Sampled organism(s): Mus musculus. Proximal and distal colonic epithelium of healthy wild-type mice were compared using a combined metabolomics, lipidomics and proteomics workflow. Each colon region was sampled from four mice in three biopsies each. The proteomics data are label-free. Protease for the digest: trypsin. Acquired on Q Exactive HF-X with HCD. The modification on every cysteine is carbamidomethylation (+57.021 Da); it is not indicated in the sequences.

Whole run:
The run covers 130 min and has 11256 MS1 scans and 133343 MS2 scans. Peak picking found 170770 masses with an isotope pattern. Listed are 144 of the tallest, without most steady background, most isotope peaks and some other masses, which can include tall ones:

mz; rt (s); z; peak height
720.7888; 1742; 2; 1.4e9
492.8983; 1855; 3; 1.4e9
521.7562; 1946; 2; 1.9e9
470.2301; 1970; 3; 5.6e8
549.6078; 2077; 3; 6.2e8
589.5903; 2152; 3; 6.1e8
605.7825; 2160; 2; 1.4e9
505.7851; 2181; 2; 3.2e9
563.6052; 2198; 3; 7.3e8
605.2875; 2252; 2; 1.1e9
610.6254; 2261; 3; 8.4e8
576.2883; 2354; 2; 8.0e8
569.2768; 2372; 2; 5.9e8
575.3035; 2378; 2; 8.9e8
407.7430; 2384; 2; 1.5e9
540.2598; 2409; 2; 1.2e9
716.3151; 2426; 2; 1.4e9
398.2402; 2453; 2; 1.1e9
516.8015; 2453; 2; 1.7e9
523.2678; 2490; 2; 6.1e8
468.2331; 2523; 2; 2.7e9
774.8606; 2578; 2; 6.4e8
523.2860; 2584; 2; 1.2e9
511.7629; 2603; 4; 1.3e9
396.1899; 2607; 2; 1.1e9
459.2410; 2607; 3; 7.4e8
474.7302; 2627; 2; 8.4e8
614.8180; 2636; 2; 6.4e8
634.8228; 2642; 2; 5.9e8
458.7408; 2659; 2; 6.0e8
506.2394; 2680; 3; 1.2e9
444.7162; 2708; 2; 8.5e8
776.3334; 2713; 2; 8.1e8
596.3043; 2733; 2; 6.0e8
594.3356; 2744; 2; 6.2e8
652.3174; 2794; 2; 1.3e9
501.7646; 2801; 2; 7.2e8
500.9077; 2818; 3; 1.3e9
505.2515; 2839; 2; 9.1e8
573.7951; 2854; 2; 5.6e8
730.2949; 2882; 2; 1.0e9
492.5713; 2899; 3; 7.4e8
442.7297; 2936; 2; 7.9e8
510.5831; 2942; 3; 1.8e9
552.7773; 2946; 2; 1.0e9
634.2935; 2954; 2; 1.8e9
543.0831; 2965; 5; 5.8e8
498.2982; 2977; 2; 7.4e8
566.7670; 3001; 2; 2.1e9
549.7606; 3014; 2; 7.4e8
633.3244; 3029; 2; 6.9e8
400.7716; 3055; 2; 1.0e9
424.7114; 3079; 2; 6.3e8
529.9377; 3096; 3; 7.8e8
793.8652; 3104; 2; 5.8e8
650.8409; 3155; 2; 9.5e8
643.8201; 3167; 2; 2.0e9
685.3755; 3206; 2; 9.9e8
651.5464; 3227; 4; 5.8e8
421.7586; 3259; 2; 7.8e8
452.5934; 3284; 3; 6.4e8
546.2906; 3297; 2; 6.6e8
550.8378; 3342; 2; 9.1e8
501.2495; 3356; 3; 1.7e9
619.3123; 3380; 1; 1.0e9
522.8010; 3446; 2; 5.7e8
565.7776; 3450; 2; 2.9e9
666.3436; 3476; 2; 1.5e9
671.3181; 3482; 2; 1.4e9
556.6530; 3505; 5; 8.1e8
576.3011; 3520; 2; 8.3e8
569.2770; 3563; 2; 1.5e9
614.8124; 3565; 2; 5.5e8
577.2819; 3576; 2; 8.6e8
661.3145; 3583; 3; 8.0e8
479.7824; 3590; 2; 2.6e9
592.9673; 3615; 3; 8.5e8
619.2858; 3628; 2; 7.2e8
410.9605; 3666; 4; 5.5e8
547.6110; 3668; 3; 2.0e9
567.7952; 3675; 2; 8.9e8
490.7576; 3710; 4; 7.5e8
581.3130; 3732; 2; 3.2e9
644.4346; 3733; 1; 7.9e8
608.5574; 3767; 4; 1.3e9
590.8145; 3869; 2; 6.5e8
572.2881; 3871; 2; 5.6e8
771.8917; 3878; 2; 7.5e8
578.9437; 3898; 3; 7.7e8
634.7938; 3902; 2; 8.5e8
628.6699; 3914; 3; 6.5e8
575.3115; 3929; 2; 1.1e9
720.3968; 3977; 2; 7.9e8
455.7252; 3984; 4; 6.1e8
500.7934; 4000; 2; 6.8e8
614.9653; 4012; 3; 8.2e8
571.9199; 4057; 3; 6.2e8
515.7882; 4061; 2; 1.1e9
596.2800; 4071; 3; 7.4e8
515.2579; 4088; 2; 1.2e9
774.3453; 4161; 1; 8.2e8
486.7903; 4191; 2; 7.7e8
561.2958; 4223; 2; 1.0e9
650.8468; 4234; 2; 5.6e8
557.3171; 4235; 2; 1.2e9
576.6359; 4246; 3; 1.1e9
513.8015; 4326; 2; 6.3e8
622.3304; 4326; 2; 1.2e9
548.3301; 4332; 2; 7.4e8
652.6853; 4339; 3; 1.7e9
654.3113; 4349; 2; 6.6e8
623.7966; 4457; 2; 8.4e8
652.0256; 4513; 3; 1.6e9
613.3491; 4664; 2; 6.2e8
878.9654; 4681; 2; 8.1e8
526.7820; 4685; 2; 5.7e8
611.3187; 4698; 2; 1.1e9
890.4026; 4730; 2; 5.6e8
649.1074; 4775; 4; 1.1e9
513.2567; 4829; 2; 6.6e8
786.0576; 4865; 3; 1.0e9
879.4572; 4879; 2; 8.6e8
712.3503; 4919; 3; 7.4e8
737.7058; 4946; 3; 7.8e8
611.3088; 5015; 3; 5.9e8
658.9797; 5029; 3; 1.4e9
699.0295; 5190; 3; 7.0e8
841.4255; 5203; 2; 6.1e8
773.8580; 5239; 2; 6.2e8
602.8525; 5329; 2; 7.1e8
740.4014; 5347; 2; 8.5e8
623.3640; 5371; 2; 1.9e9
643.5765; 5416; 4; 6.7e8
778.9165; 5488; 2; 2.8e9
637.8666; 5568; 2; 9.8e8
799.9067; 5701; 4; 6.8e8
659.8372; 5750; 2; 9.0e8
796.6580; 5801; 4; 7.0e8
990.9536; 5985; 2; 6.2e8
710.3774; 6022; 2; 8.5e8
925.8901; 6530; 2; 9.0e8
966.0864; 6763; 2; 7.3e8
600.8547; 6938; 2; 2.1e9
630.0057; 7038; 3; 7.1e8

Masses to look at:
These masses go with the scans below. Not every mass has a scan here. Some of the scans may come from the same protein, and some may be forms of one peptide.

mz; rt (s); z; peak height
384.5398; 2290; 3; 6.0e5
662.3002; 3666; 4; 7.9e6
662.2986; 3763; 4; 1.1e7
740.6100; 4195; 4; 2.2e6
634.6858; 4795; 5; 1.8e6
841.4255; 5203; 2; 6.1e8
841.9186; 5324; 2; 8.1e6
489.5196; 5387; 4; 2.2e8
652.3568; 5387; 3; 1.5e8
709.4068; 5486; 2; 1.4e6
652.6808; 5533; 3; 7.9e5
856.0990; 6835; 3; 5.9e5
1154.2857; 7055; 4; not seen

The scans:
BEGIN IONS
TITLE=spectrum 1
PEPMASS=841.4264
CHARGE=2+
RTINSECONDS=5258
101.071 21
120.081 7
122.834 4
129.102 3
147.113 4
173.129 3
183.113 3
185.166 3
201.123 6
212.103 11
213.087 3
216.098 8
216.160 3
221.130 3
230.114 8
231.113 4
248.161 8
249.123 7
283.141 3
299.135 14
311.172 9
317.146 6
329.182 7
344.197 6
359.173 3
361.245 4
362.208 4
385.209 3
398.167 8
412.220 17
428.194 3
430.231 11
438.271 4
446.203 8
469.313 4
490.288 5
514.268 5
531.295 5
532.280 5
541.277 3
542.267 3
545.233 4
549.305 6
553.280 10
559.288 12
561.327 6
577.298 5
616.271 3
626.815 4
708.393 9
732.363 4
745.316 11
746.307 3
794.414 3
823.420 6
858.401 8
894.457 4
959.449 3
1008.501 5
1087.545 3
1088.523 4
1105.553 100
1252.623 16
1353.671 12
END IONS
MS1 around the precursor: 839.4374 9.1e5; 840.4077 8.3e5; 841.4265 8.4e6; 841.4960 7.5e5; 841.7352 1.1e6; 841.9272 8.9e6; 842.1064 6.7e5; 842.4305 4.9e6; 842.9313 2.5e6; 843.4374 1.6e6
Fragment ions:
y1: 147.113
y2: 248.161
y3: 361.245
y4: 490.288
y5: 561.327
y6: 708.393
y7: 823.420
y8: 894.457
y9: 1008.501
y10: 1105.553
y10(2+): 553.280
y11: 1252.623
y11(2+): 626.815
y12: 1353.671
b2: 201.123
b3: 329.182
b4: 430.231
b5: 577.298
y1-H2O: 129.102
y10-H2O: 1087.545
y10-NH3: 1088.523
y13-H2O(2+): 732.363
b2-H2O: 183.113
b3-H2O: 311.172
b5-H2O: 559.288
a2: 173.129
a5: 549.305
int PN: 212.103
int SQ: 216.098
int TF-CO: 221.130
int QT: 230.114
int TF-H2O: 231.113
int TF: 249.123
int PNA: 283.141
int SQT-H2O: 299.135
int SQT: 317.146
int FPN: 359.173
int PNAD: 398.167
int PNADF: 545.233
int PNADFA: 616.271
immonium Q: 101.071
immonium F: 120.081
Proposed peptide: LSQTFPNADFAEITK
Match confidence: high, 99%
Close rivals: -
Source protein: Albumin (Alb, P07724)

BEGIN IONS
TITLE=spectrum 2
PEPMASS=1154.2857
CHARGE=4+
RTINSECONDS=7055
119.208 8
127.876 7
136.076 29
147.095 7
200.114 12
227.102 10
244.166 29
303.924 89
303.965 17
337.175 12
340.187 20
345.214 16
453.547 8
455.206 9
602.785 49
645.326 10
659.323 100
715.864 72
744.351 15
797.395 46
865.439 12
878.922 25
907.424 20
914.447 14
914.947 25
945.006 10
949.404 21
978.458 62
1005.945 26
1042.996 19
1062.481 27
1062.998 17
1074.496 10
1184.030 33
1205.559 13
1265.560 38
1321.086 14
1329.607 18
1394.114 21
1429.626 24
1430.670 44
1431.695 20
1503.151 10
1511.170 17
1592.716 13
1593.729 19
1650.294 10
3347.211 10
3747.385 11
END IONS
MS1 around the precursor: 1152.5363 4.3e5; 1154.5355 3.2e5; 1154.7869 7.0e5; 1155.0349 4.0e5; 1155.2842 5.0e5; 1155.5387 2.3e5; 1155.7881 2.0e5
Fragment ions:
y2: 244.166
y3: 345.214
y16(2+): 949.404
y17(2+): 1005.945
y18(2+): 1062.481
y20(2+): 1184.030
y21(2+): 1265.560
y22(2+): 1329.607
y23(2+): 1394.114
y24(2+): 1429.626
y25(2+): 1511.170
y26(2+): 1592.716
b1: 200.114
b2: 337.175
b5: 744.351
b6: 907.424
b7: 978.458
b9(2+): 602.785
b10(2+): 659.323
b11(2+): 715.864
b12(2+): 797.395
b13(2+): 878.922
b14(2+): 914.447
b16(2+): 1042.996
y22-NH3(2+): 1321.086
int PE: 227.102
int PEL: 340.187
immonium Y: 136.076
b14(2+)+i: 914.947
Proposed peptide: [Carbamyl]-RHPYFYAPELLYYAEQYNEILTQCCAEADKESCLTPK
Match confidence: medium, 65%
Close rivals: -
Source protein: Albumin (Alb, P07724), if the peptide is right

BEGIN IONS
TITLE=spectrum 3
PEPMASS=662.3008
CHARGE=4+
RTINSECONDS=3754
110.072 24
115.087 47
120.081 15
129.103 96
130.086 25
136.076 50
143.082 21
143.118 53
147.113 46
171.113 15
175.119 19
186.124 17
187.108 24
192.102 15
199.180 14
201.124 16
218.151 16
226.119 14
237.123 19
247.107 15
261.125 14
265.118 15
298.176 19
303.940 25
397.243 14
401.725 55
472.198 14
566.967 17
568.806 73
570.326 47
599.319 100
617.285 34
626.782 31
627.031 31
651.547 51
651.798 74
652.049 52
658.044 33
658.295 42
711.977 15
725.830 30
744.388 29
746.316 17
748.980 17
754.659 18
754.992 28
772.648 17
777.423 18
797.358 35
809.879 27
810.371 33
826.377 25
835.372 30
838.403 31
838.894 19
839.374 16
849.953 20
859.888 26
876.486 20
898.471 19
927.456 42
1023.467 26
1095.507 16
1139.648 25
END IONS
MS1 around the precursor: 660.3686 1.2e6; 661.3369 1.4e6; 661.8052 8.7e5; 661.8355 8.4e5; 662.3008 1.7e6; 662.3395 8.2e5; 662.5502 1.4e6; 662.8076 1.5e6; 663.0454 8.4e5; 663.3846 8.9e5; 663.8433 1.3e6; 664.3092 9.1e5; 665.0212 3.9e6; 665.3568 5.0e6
Fragment ions:
y1: 147.113
y2: 218.151
y7(2+): 401.725
y15(2+): 838.403
y17(3+): 658.295
y19(3+): 754.659
y20(3+): 797.358
y21(3+): 835.372
y21(4+): 626.782
b1: 143.082
b19(3+): 772.648
y1-H2O: 129.103
y1-NH3: 130.086
y2-NH3: 201.124
a1: 115.087
precursor-NH3(4+): 658.044
immonium H: 110.072
y21(4+)+i: 627.031
y19(3+)+i: 754.992
Proposed peptide: [Carbamyl]-VNKECCHGDLLECADDRAELAK
Match confidence: very low, 35%
Close rivals: -
Source protein: Albumin (Alb, P07724), if the peptide is right

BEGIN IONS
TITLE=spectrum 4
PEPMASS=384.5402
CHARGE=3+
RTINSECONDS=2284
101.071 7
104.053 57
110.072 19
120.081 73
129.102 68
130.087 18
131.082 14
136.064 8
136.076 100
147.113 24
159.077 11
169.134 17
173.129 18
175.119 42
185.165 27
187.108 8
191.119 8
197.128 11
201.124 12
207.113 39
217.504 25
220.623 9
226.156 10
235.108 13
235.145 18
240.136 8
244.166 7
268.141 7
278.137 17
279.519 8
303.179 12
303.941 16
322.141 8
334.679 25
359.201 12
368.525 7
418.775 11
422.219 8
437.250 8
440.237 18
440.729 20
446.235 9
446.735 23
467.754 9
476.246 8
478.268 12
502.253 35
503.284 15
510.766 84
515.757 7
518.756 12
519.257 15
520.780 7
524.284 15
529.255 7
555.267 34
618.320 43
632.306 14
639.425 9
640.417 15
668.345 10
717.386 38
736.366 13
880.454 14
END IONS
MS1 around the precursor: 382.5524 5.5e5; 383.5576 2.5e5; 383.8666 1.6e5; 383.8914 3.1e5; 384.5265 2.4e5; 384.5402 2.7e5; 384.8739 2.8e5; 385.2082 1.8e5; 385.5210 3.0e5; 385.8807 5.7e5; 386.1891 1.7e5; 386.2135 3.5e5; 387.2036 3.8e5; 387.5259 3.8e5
Fragment ions:
y1: 175.119
y4: 503.284
y5: 618.320
y6: 717.386
y6(2+): 359.201
y7: 880.454
y7(2+): 440.729
y8(2+): 476.246
b2: 201.124
y9-H2O(2+): 510.766
a2: 173.129
a3: 244.166
int SAY: 322.141
immonium Y: 136.076
Proposed peptide: LSAYVDEAKR
Match confidence: high, 99%
Close rivals: -
Source protein: APOBEC1 complementation factor (A1cf, Q5YD48)

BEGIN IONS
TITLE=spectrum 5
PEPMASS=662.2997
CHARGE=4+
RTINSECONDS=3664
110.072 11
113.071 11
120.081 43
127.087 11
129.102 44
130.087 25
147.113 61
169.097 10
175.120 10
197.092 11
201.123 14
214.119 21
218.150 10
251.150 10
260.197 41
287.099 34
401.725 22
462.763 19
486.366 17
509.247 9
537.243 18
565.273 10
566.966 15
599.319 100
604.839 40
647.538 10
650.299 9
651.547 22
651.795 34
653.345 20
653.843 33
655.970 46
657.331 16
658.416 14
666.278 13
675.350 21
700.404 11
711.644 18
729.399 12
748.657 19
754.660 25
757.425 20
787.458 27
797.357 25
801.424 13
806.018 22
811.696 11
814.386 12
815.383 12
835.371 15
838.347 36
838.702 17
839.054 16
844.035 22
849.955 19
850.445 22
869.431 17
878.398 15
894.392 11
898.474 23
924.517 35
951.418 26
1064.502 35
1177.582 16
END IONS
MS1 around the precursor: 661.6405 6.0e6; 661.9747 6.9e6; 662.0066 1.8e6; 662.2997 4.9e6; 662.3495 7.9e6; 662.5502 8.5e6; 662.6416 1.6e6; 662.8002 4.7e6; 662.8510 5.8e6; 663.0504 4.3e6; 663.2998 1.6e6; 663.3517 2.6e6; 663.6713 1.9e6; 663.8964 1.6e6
Fragment ions:
y1: 147.113
y2: 218.150
y7(2+): 401.725
y18(3+): 711.644
y19(3+): 754.660
y20(3+): 811.696
b2: 214.119
y1-H2O: 129.102
y1-NH3: 130.087
y2-NH3: 201.123
b2-NH3: 197.092
immonium H: 110.072
Proposed peptide: VNK[Carbamyl]ECCHGDLLECADDRAELAK
Match confidence: very low, 30%
Close rivals: -
Source protein: Albumin (Alb, P07724), if the peptide is right

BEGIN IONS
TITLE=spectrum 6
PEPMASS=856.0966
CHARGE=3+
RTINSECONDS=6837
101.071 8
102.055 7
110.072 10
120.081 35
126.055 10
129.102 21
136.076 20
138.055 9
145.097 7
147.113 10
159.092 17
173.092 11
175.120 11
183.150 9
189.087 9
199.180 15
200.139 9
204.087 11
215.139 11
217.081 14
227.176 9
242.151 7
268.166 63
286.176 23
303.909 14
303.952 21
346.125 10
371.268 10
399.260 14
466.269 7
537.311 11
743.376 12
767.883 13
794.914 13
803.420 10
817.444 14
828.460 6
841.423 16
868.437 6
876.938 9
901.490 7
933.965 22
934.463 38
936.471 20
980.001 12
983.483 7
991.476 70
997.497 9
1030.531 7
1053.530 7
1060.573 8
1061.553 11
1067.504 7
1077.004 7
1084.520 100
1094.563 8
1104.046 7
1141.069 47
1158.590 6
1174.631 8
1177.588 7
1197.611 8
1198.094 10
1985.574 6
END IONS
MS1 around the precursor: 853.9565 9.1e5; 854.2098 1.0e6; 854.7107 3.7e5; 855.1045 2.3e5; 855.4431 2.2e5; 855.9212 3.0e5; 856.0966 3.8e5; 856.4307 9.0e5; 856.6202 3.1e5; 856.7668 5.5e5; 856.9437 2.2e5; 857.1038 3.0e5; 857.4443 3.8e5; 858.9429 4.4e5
Fragment ions:
y1: 175.120
y7: 817.444
y13(2+): 767.883
y14(2+): 841.423
y15(2+): 876.938
y16(2+): 933.965
y17(2+): 991.476
y18(2+): 1084.520
y19(2+): 1141.069
y20(2+): 1197.611
b2: 173.092
b3: 286.176
b4: 399.260
b17(2+): 997.497
b3-H2O: 268.166
b8-NH3: 868.437
a2: 145.097
a4: 371.268
int SE-CO: 189.087
int IL-CO: 199.180
int TI: 215.139
int SE: 217.081
int IL: 227.176
immonium E: 102.055
immonium F: 120.081
immonium W: 159.092
y16(2+)+i: 934.463
Proposed peptide: ATILWDNAFSEMDRVPFVVAER
Match confidence: high, 99%
Close rivals: -
Source protein: Signal transducer and transcription activator 6 (Stat6, P52633)

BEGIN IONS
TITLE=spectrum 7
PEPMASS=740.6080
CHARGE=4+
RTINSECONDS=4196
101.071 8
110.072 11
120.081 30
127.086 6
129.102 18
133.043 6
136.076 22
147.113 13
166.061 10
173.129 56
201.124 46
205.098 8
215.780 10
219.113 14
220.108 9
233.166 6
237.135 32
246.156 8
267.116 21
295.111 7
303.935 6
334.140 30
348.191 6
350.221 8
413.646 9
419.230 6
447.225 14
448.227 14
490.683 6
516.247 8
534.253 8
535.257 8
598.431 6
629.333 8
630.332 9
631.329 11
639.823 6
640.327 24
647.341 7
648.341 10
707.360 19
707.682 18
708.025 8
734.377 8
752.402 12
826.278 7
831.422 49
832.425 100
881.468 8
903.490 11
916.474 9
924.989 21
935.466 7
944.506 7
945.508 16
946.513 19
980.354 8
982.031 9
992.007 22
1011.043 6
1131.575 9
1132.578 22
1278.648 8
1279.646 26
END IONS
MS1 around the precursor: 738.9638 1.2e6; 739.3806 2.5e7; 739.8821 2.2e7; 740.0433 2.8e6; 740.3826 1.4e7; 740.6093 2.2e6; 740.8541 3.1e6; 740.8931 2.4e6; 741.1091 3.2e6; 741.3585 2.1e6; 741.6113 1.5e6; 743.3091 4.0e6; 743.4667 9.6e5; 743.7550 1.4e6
Fragment ions:
y1: 147.113
y5: 598.431
y12(2+): 752.402
y14(2+): 881.468
y15(2+): 924.989
b2: 295.111
b6: 826.278
y1-H2O: 129.102
y15-NH3(2+): 916.474
b8-H2O: 980.354
a2: 267.116
immonium Q: 101.071
immonium C(cam): 133.043
immonium Y: 136.076
Proposed peptide: YMCENQATISSK[Carbamyl]LQTCCDKPLLKK
Match confidence: very low, 35%
Close rivals: -
Source protein: Albumin (Alb, P07724), if the peptide is right

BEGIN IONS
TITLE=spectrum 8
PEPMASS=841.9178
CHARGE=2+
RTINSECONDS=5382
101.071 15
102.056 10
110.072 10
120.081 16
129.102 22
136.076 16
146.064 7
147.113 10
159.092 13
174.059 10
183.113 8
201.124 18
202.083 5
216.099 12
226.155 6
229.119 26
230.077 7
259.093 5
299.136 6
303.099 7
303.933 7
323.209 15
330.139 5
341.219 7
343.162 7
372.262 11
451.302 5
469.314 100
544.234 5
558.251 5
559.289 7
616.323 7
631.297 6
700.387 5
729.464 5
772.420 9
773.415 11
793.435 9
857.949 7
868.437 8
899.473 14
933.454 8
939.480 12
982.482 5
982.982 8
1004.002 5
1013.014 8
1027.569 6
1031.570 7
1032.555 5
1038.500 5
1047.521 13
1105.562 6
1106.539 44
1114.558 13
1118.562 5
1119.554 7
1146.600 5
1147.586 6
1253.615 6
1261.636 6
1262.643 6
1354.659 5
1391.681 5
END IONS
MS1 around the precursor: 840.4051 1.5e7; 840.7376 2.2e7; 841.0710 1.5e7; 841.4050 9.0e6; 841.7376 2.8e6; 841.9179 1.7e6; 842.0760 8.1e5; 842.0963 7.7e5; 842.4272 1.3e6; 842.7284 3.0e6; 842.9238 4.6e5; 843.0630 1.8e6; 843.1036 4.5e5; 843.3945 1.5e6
Compared with scan 1, this peptide measures about 0.98 Da heavier. Recurring here: that scan's b2 and y1. Shifted by that mass: scan 1's y10 to 1106.539, y11 to 1253.615, y12 to 1354.659.
Fragment ions:
y1: 147.113
y10: 1106.539
y11: 1253.615
y12: 1354.659
b2: 201.124
y1-H2O: 129.102
b2-H2O: 183.113
b5-H2O: 559.289
immonium Q: 101.071
immonium E: 102.056
immonium F: 120.081
Proposed peptide: LSQTFPN[Deamidated]ADFAEITK
Match confidence: medium, 80%
Close rivals: -
Source protein: Albumin (Alb, P07724), if the peptide is right

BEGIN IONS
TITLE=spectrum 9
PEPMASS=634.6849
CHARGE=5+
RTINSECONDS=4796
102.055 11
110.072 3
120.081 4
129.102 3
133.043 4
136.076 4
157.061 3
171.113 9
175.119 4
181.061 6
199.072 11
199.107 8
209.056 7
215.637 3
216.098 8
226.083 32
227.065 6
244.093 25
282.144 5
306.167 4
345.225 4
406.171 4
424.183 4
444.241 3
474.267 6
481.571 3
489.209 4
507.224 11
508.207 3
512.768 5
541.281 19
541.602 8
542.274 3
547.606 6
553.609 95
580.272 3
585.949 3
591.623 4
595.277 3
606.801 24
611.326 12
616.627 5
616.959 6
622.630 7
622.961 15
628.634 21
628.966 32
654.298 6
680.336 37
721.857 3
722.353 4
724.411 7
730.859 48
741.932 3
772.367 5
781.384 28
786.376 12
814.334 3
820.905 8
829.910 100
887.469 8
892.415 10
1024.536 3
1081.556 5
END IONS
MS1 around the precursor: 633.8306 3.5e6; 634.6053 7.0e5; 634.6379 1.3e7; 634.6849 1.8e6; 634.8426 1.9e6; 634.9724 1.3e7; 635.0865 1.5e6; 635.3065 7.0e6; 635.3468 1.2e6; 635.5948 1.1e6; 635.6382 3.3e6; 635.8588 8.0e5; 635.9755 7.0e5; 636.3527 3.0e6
Fragment ions:
y1: 175.119
y3: 345.225
y4: 474.267
y5: 611.326
y5(2+): 306.167
y6: 724.411
y7: 887.469
y7(2+): 444.241
y8: 1024.536
y8(2+): 512.768
y9: 1081.556
y9(2+): 541.281
y10(2+): 606.801
y11(2+): 680.336
y12(2+): 730.859
y13(2+): 781.384
y14(2+): 829.910
y14(3+): 553.609
y15(3+): 591.623
y12-H2O(2+): 721.857
y12-NH3(2+): 722.353
y14-H2O(2+): 820.905
a2: 199.107
int VA: 171.113
int EN-CO: 216.098
int EN-H2O: 226.083
int EN: 244.093
immonium E: 102.055
immonium H: 110.072
immonium F: 120.081
immonium C(cam): 133.043
immonium Y: 136.076
Proposed peptide: PEAEAM[Oxidation]CTSFKENPTTFMGHYLHEVAR
Match confidence: medium, 65%
Close rivals: P[Oxidation]EAEAMCTSFKENPTTFMGHYLHEVAR (very low, 20%)
The doubt is over which residue is modified.
Source protein: Albumin (Alb, P07724)

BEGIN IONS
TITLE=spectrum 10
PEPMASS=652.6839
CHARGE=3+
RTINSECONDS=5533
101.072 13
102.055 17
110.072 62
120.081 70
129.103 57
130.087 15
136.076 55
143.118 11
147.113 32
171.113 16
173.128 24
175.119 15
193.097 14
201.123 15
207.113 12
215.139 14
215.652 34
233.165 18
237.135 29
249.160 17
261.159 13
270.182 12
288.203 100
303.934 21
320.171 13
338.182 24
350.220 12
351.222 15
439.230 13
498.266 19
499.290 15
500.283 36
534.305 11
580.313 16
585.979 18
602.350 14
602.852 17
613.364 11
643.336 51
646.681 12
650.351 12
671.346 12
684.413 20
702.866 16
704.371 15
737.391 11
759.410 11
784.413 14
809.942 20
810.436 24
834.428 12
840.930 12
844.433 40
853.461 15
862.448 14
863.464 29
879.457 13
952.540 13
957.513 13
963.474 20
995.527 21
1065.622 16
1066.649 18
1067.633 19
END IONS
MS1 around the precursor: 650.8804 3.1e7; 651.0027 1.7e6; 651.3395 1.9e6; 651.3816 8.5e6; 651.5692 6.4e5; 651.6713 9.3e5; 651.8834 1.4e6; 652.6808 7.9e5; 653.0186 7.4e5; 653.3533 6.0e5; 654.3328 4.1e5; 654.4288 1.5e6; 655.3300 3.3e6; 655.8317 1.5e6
Fragment ions:
y1: 175.119
y2: 288.203
y4: 500.283
y5: 613.364
y7: 844.433
y8: 957.513
y12(2+): 702.866
y13(2+): 759.410
y14(2+): 809.942
y15(3+): 585.979
b2: 201.123
b3: 338.182
b4: 439.230
b3-H2O: 320.171
b5-H2O: 534.305
a2: 173.128
precursor-H2O(3+): 646.681
immonium H: 110.072
immonium F: 120.081
Proposed peptide: SLHTLFGDKLCAIPN[Deamidated]LR
Match confidence: high, 99%
Close rivals: -
Source protein: Albumin (Alb, P07724)

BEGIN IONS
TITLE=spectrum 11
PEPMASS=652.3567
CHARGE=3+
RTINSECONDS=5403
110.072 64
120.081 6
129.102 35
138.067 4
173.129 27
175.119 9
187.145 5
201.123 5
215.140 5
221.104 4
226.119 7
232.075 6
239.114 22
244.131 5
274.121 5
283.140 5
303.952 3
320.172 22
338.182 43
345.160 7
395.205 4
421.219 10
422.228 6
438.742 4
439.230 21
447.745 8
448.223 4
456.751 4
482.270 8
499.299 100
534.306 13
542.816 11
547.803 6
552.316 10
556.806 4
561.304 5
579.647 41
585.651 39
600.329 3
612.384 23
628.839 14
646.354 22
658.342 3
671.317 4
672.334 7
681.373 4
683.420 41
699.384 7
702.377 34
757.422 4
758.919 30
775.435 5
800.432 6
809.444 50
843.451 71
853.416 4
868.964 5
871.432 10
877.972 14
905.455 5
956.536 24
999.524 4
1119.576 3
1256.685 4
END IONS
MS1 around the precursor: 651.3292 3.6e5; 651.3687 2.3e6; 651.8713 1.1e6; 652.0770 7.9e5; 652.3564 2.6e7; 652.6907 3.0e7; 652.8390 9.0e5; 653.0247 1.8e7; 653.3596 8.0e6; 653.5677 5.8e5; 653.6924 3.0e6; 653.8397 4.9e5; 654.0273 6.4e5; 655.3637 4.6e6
Relative to scan 10, the neutral mass is about 0.98 Da lighter. The peaks in common include scan 10's b2, b3, b4 and y1. Shifted by that mass, divided by the ion's charge: that scan's y4 to 499.299, y5 to 612.384, y7 to 843.451, y8 to 956.536, y12(2+) to 702.377.
Fragment ions:
y1: 175.119
y4: 499.299
y5: 612.384
y6: 683.420
y7: 843.451
y7(2+): 422.228
y8: 956.536
y9(2+): 542.816
y10(2+): 600.329
y11: 1256.685
y11(2+): 628.839
y12(2+): 702.377
y13(2+): 758.919
y14(2+): 809.444
y15(2+): 877.972
y15(3+): 585.651
b2: 201.123
b3: 338.182
b4: 439.230
b5: 552.316
b6: 699.384
b8: 871.432
b9: 999.524
b10(2+): 556.806
y4-NH3: 482.270
y14-H2O(2+): 800.432
y15-H2O(2+): 868.964
b3-H2O: 320.172
b4-H2O: 421.219
b5-H2O: 534.306
b6-H2O: 681.373
b8-H2O: 853.416
b10-H2O(2+): 547.803
a2: 173.129
precursor-H2O(3+): 646.354
int TL-CO: 187.145
int TL: 215.140
int HT-H2O: 221.104
int CA: 232.075
int HT: 239.114
int DK: 244.131
int LC: 274.121
int LCA: 345.160
immonium H: 110.072
immonium F: 120.081
Proposed peptide: SLHTLFGDKLCAIPNLR
Match confidence: high, 99%
Close rivals: -
Source protein: Albumin (Alb, P07724)

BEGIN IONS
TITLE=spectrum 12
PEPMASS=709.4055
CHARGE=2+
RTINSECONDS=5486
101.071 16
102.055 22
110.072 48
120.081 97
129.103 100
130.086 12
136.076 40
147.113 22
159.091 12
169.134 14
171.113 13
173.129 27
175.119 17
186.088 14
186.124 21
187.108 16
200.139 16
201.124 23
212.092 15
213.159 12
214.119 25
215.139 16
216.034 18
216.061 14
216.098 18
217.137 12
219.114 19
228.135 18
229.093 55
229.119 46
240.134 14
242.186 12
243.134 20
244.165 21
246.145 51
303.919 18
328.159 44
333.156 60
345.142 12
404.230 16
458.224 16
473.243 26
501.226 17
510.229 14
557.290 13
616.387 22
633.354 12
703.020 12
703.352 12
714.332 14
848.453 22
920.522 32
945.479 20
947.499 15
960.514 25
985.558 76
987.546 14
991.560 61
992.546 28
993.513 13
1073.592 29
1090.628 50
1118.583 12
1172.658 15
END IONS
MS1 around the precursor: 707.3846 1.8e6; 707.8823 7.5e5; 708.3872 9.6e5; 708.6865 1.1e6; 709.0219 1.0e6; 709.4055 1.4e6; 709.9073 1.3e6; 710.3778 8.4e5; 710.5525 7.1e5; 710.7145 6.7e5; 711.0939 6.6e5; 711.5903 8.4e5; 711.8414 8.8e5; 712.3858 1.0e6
Fragment ions:
y2: 246.145
b2: 242.186
b5: 616.387
b8: 960.514
b9: 1073.592
b10: 1172.658
y2-H2O: 228.135
y2-NH3: 229.119
immonium Q: 101.071
immonium E: 102.055
immonium F: 120.081
Proposed peptide: LKQFVSQELVNL
Match confidence: fairly high, 90%
Close rivals: -
Source protein: Alpha/beta hydrolase domain-containing protein 17B (Abhd17b, Q7M759)
Probable second peptide in the scan: NNVVAGYDIALLR, charge 2, m/z 709.39; its peaks: y1 175.119, b2 229.093, b3 328.159, y8 920.522, y9 991.560, y10 1090.628

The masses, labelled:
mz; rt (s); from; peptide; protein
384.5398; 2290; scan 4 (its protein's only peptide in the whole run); LSAYVDEAKR; A1cf (rests on one peptide)
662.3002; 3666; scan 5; VNK[Carbamyl]ECCHGDLLECADDRAELAK (only a guess); Alb, if the peptide is right
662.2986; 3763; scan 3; [Carbamyl]-VNKECCHGDLLECADDRAELAK (only a guess); Alb, if the peptide is right
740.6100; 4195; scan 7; YMCENQATISSK[Carbamyl]LQTCCDKPLLKK (only a guess); Alb, if the peptide is right
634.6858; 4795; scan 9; PEAEAM[Oxidation]CTSFKENPTTFMGHYLHEVAR (site uncertain); Alb
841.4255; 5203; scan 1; LSQTFPNADFAEITK; Alb
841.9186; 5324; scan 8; LSQTFPN[Deamidated]ADFAEITK (uncertain); Alb, if the peptide is right
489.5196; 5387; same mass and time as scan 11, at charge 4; SLHTLFGDKLCAIPNLR; Alb
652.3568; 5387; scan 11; SLHTLFGDKLCAIPNLR; Alb
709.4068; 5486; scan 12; LKQFVSQELVNL; Abhd17b
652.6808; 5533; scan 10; SLHTLFGDKLCAIPN[Deamidated]LR; Alb
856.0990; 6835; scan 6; ATILWDNAFSEMDRVPFVVAER; Stat6
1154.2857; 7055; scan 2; [Carbamyl]-RHPYFYAPELLYYAEQYNEILTQCCAEADKESCLTPK (uncertain); Alb, if the peptide is right

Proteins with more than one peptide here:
- Scans 1, 9, 10 and 11: 3 peptides of Albumin (Alb, P07724). These scans cover residues 89-105, 142-168 and 243-257 of its 608 residues. Scans 2, 3, 5, 7 and 8 may belong here too.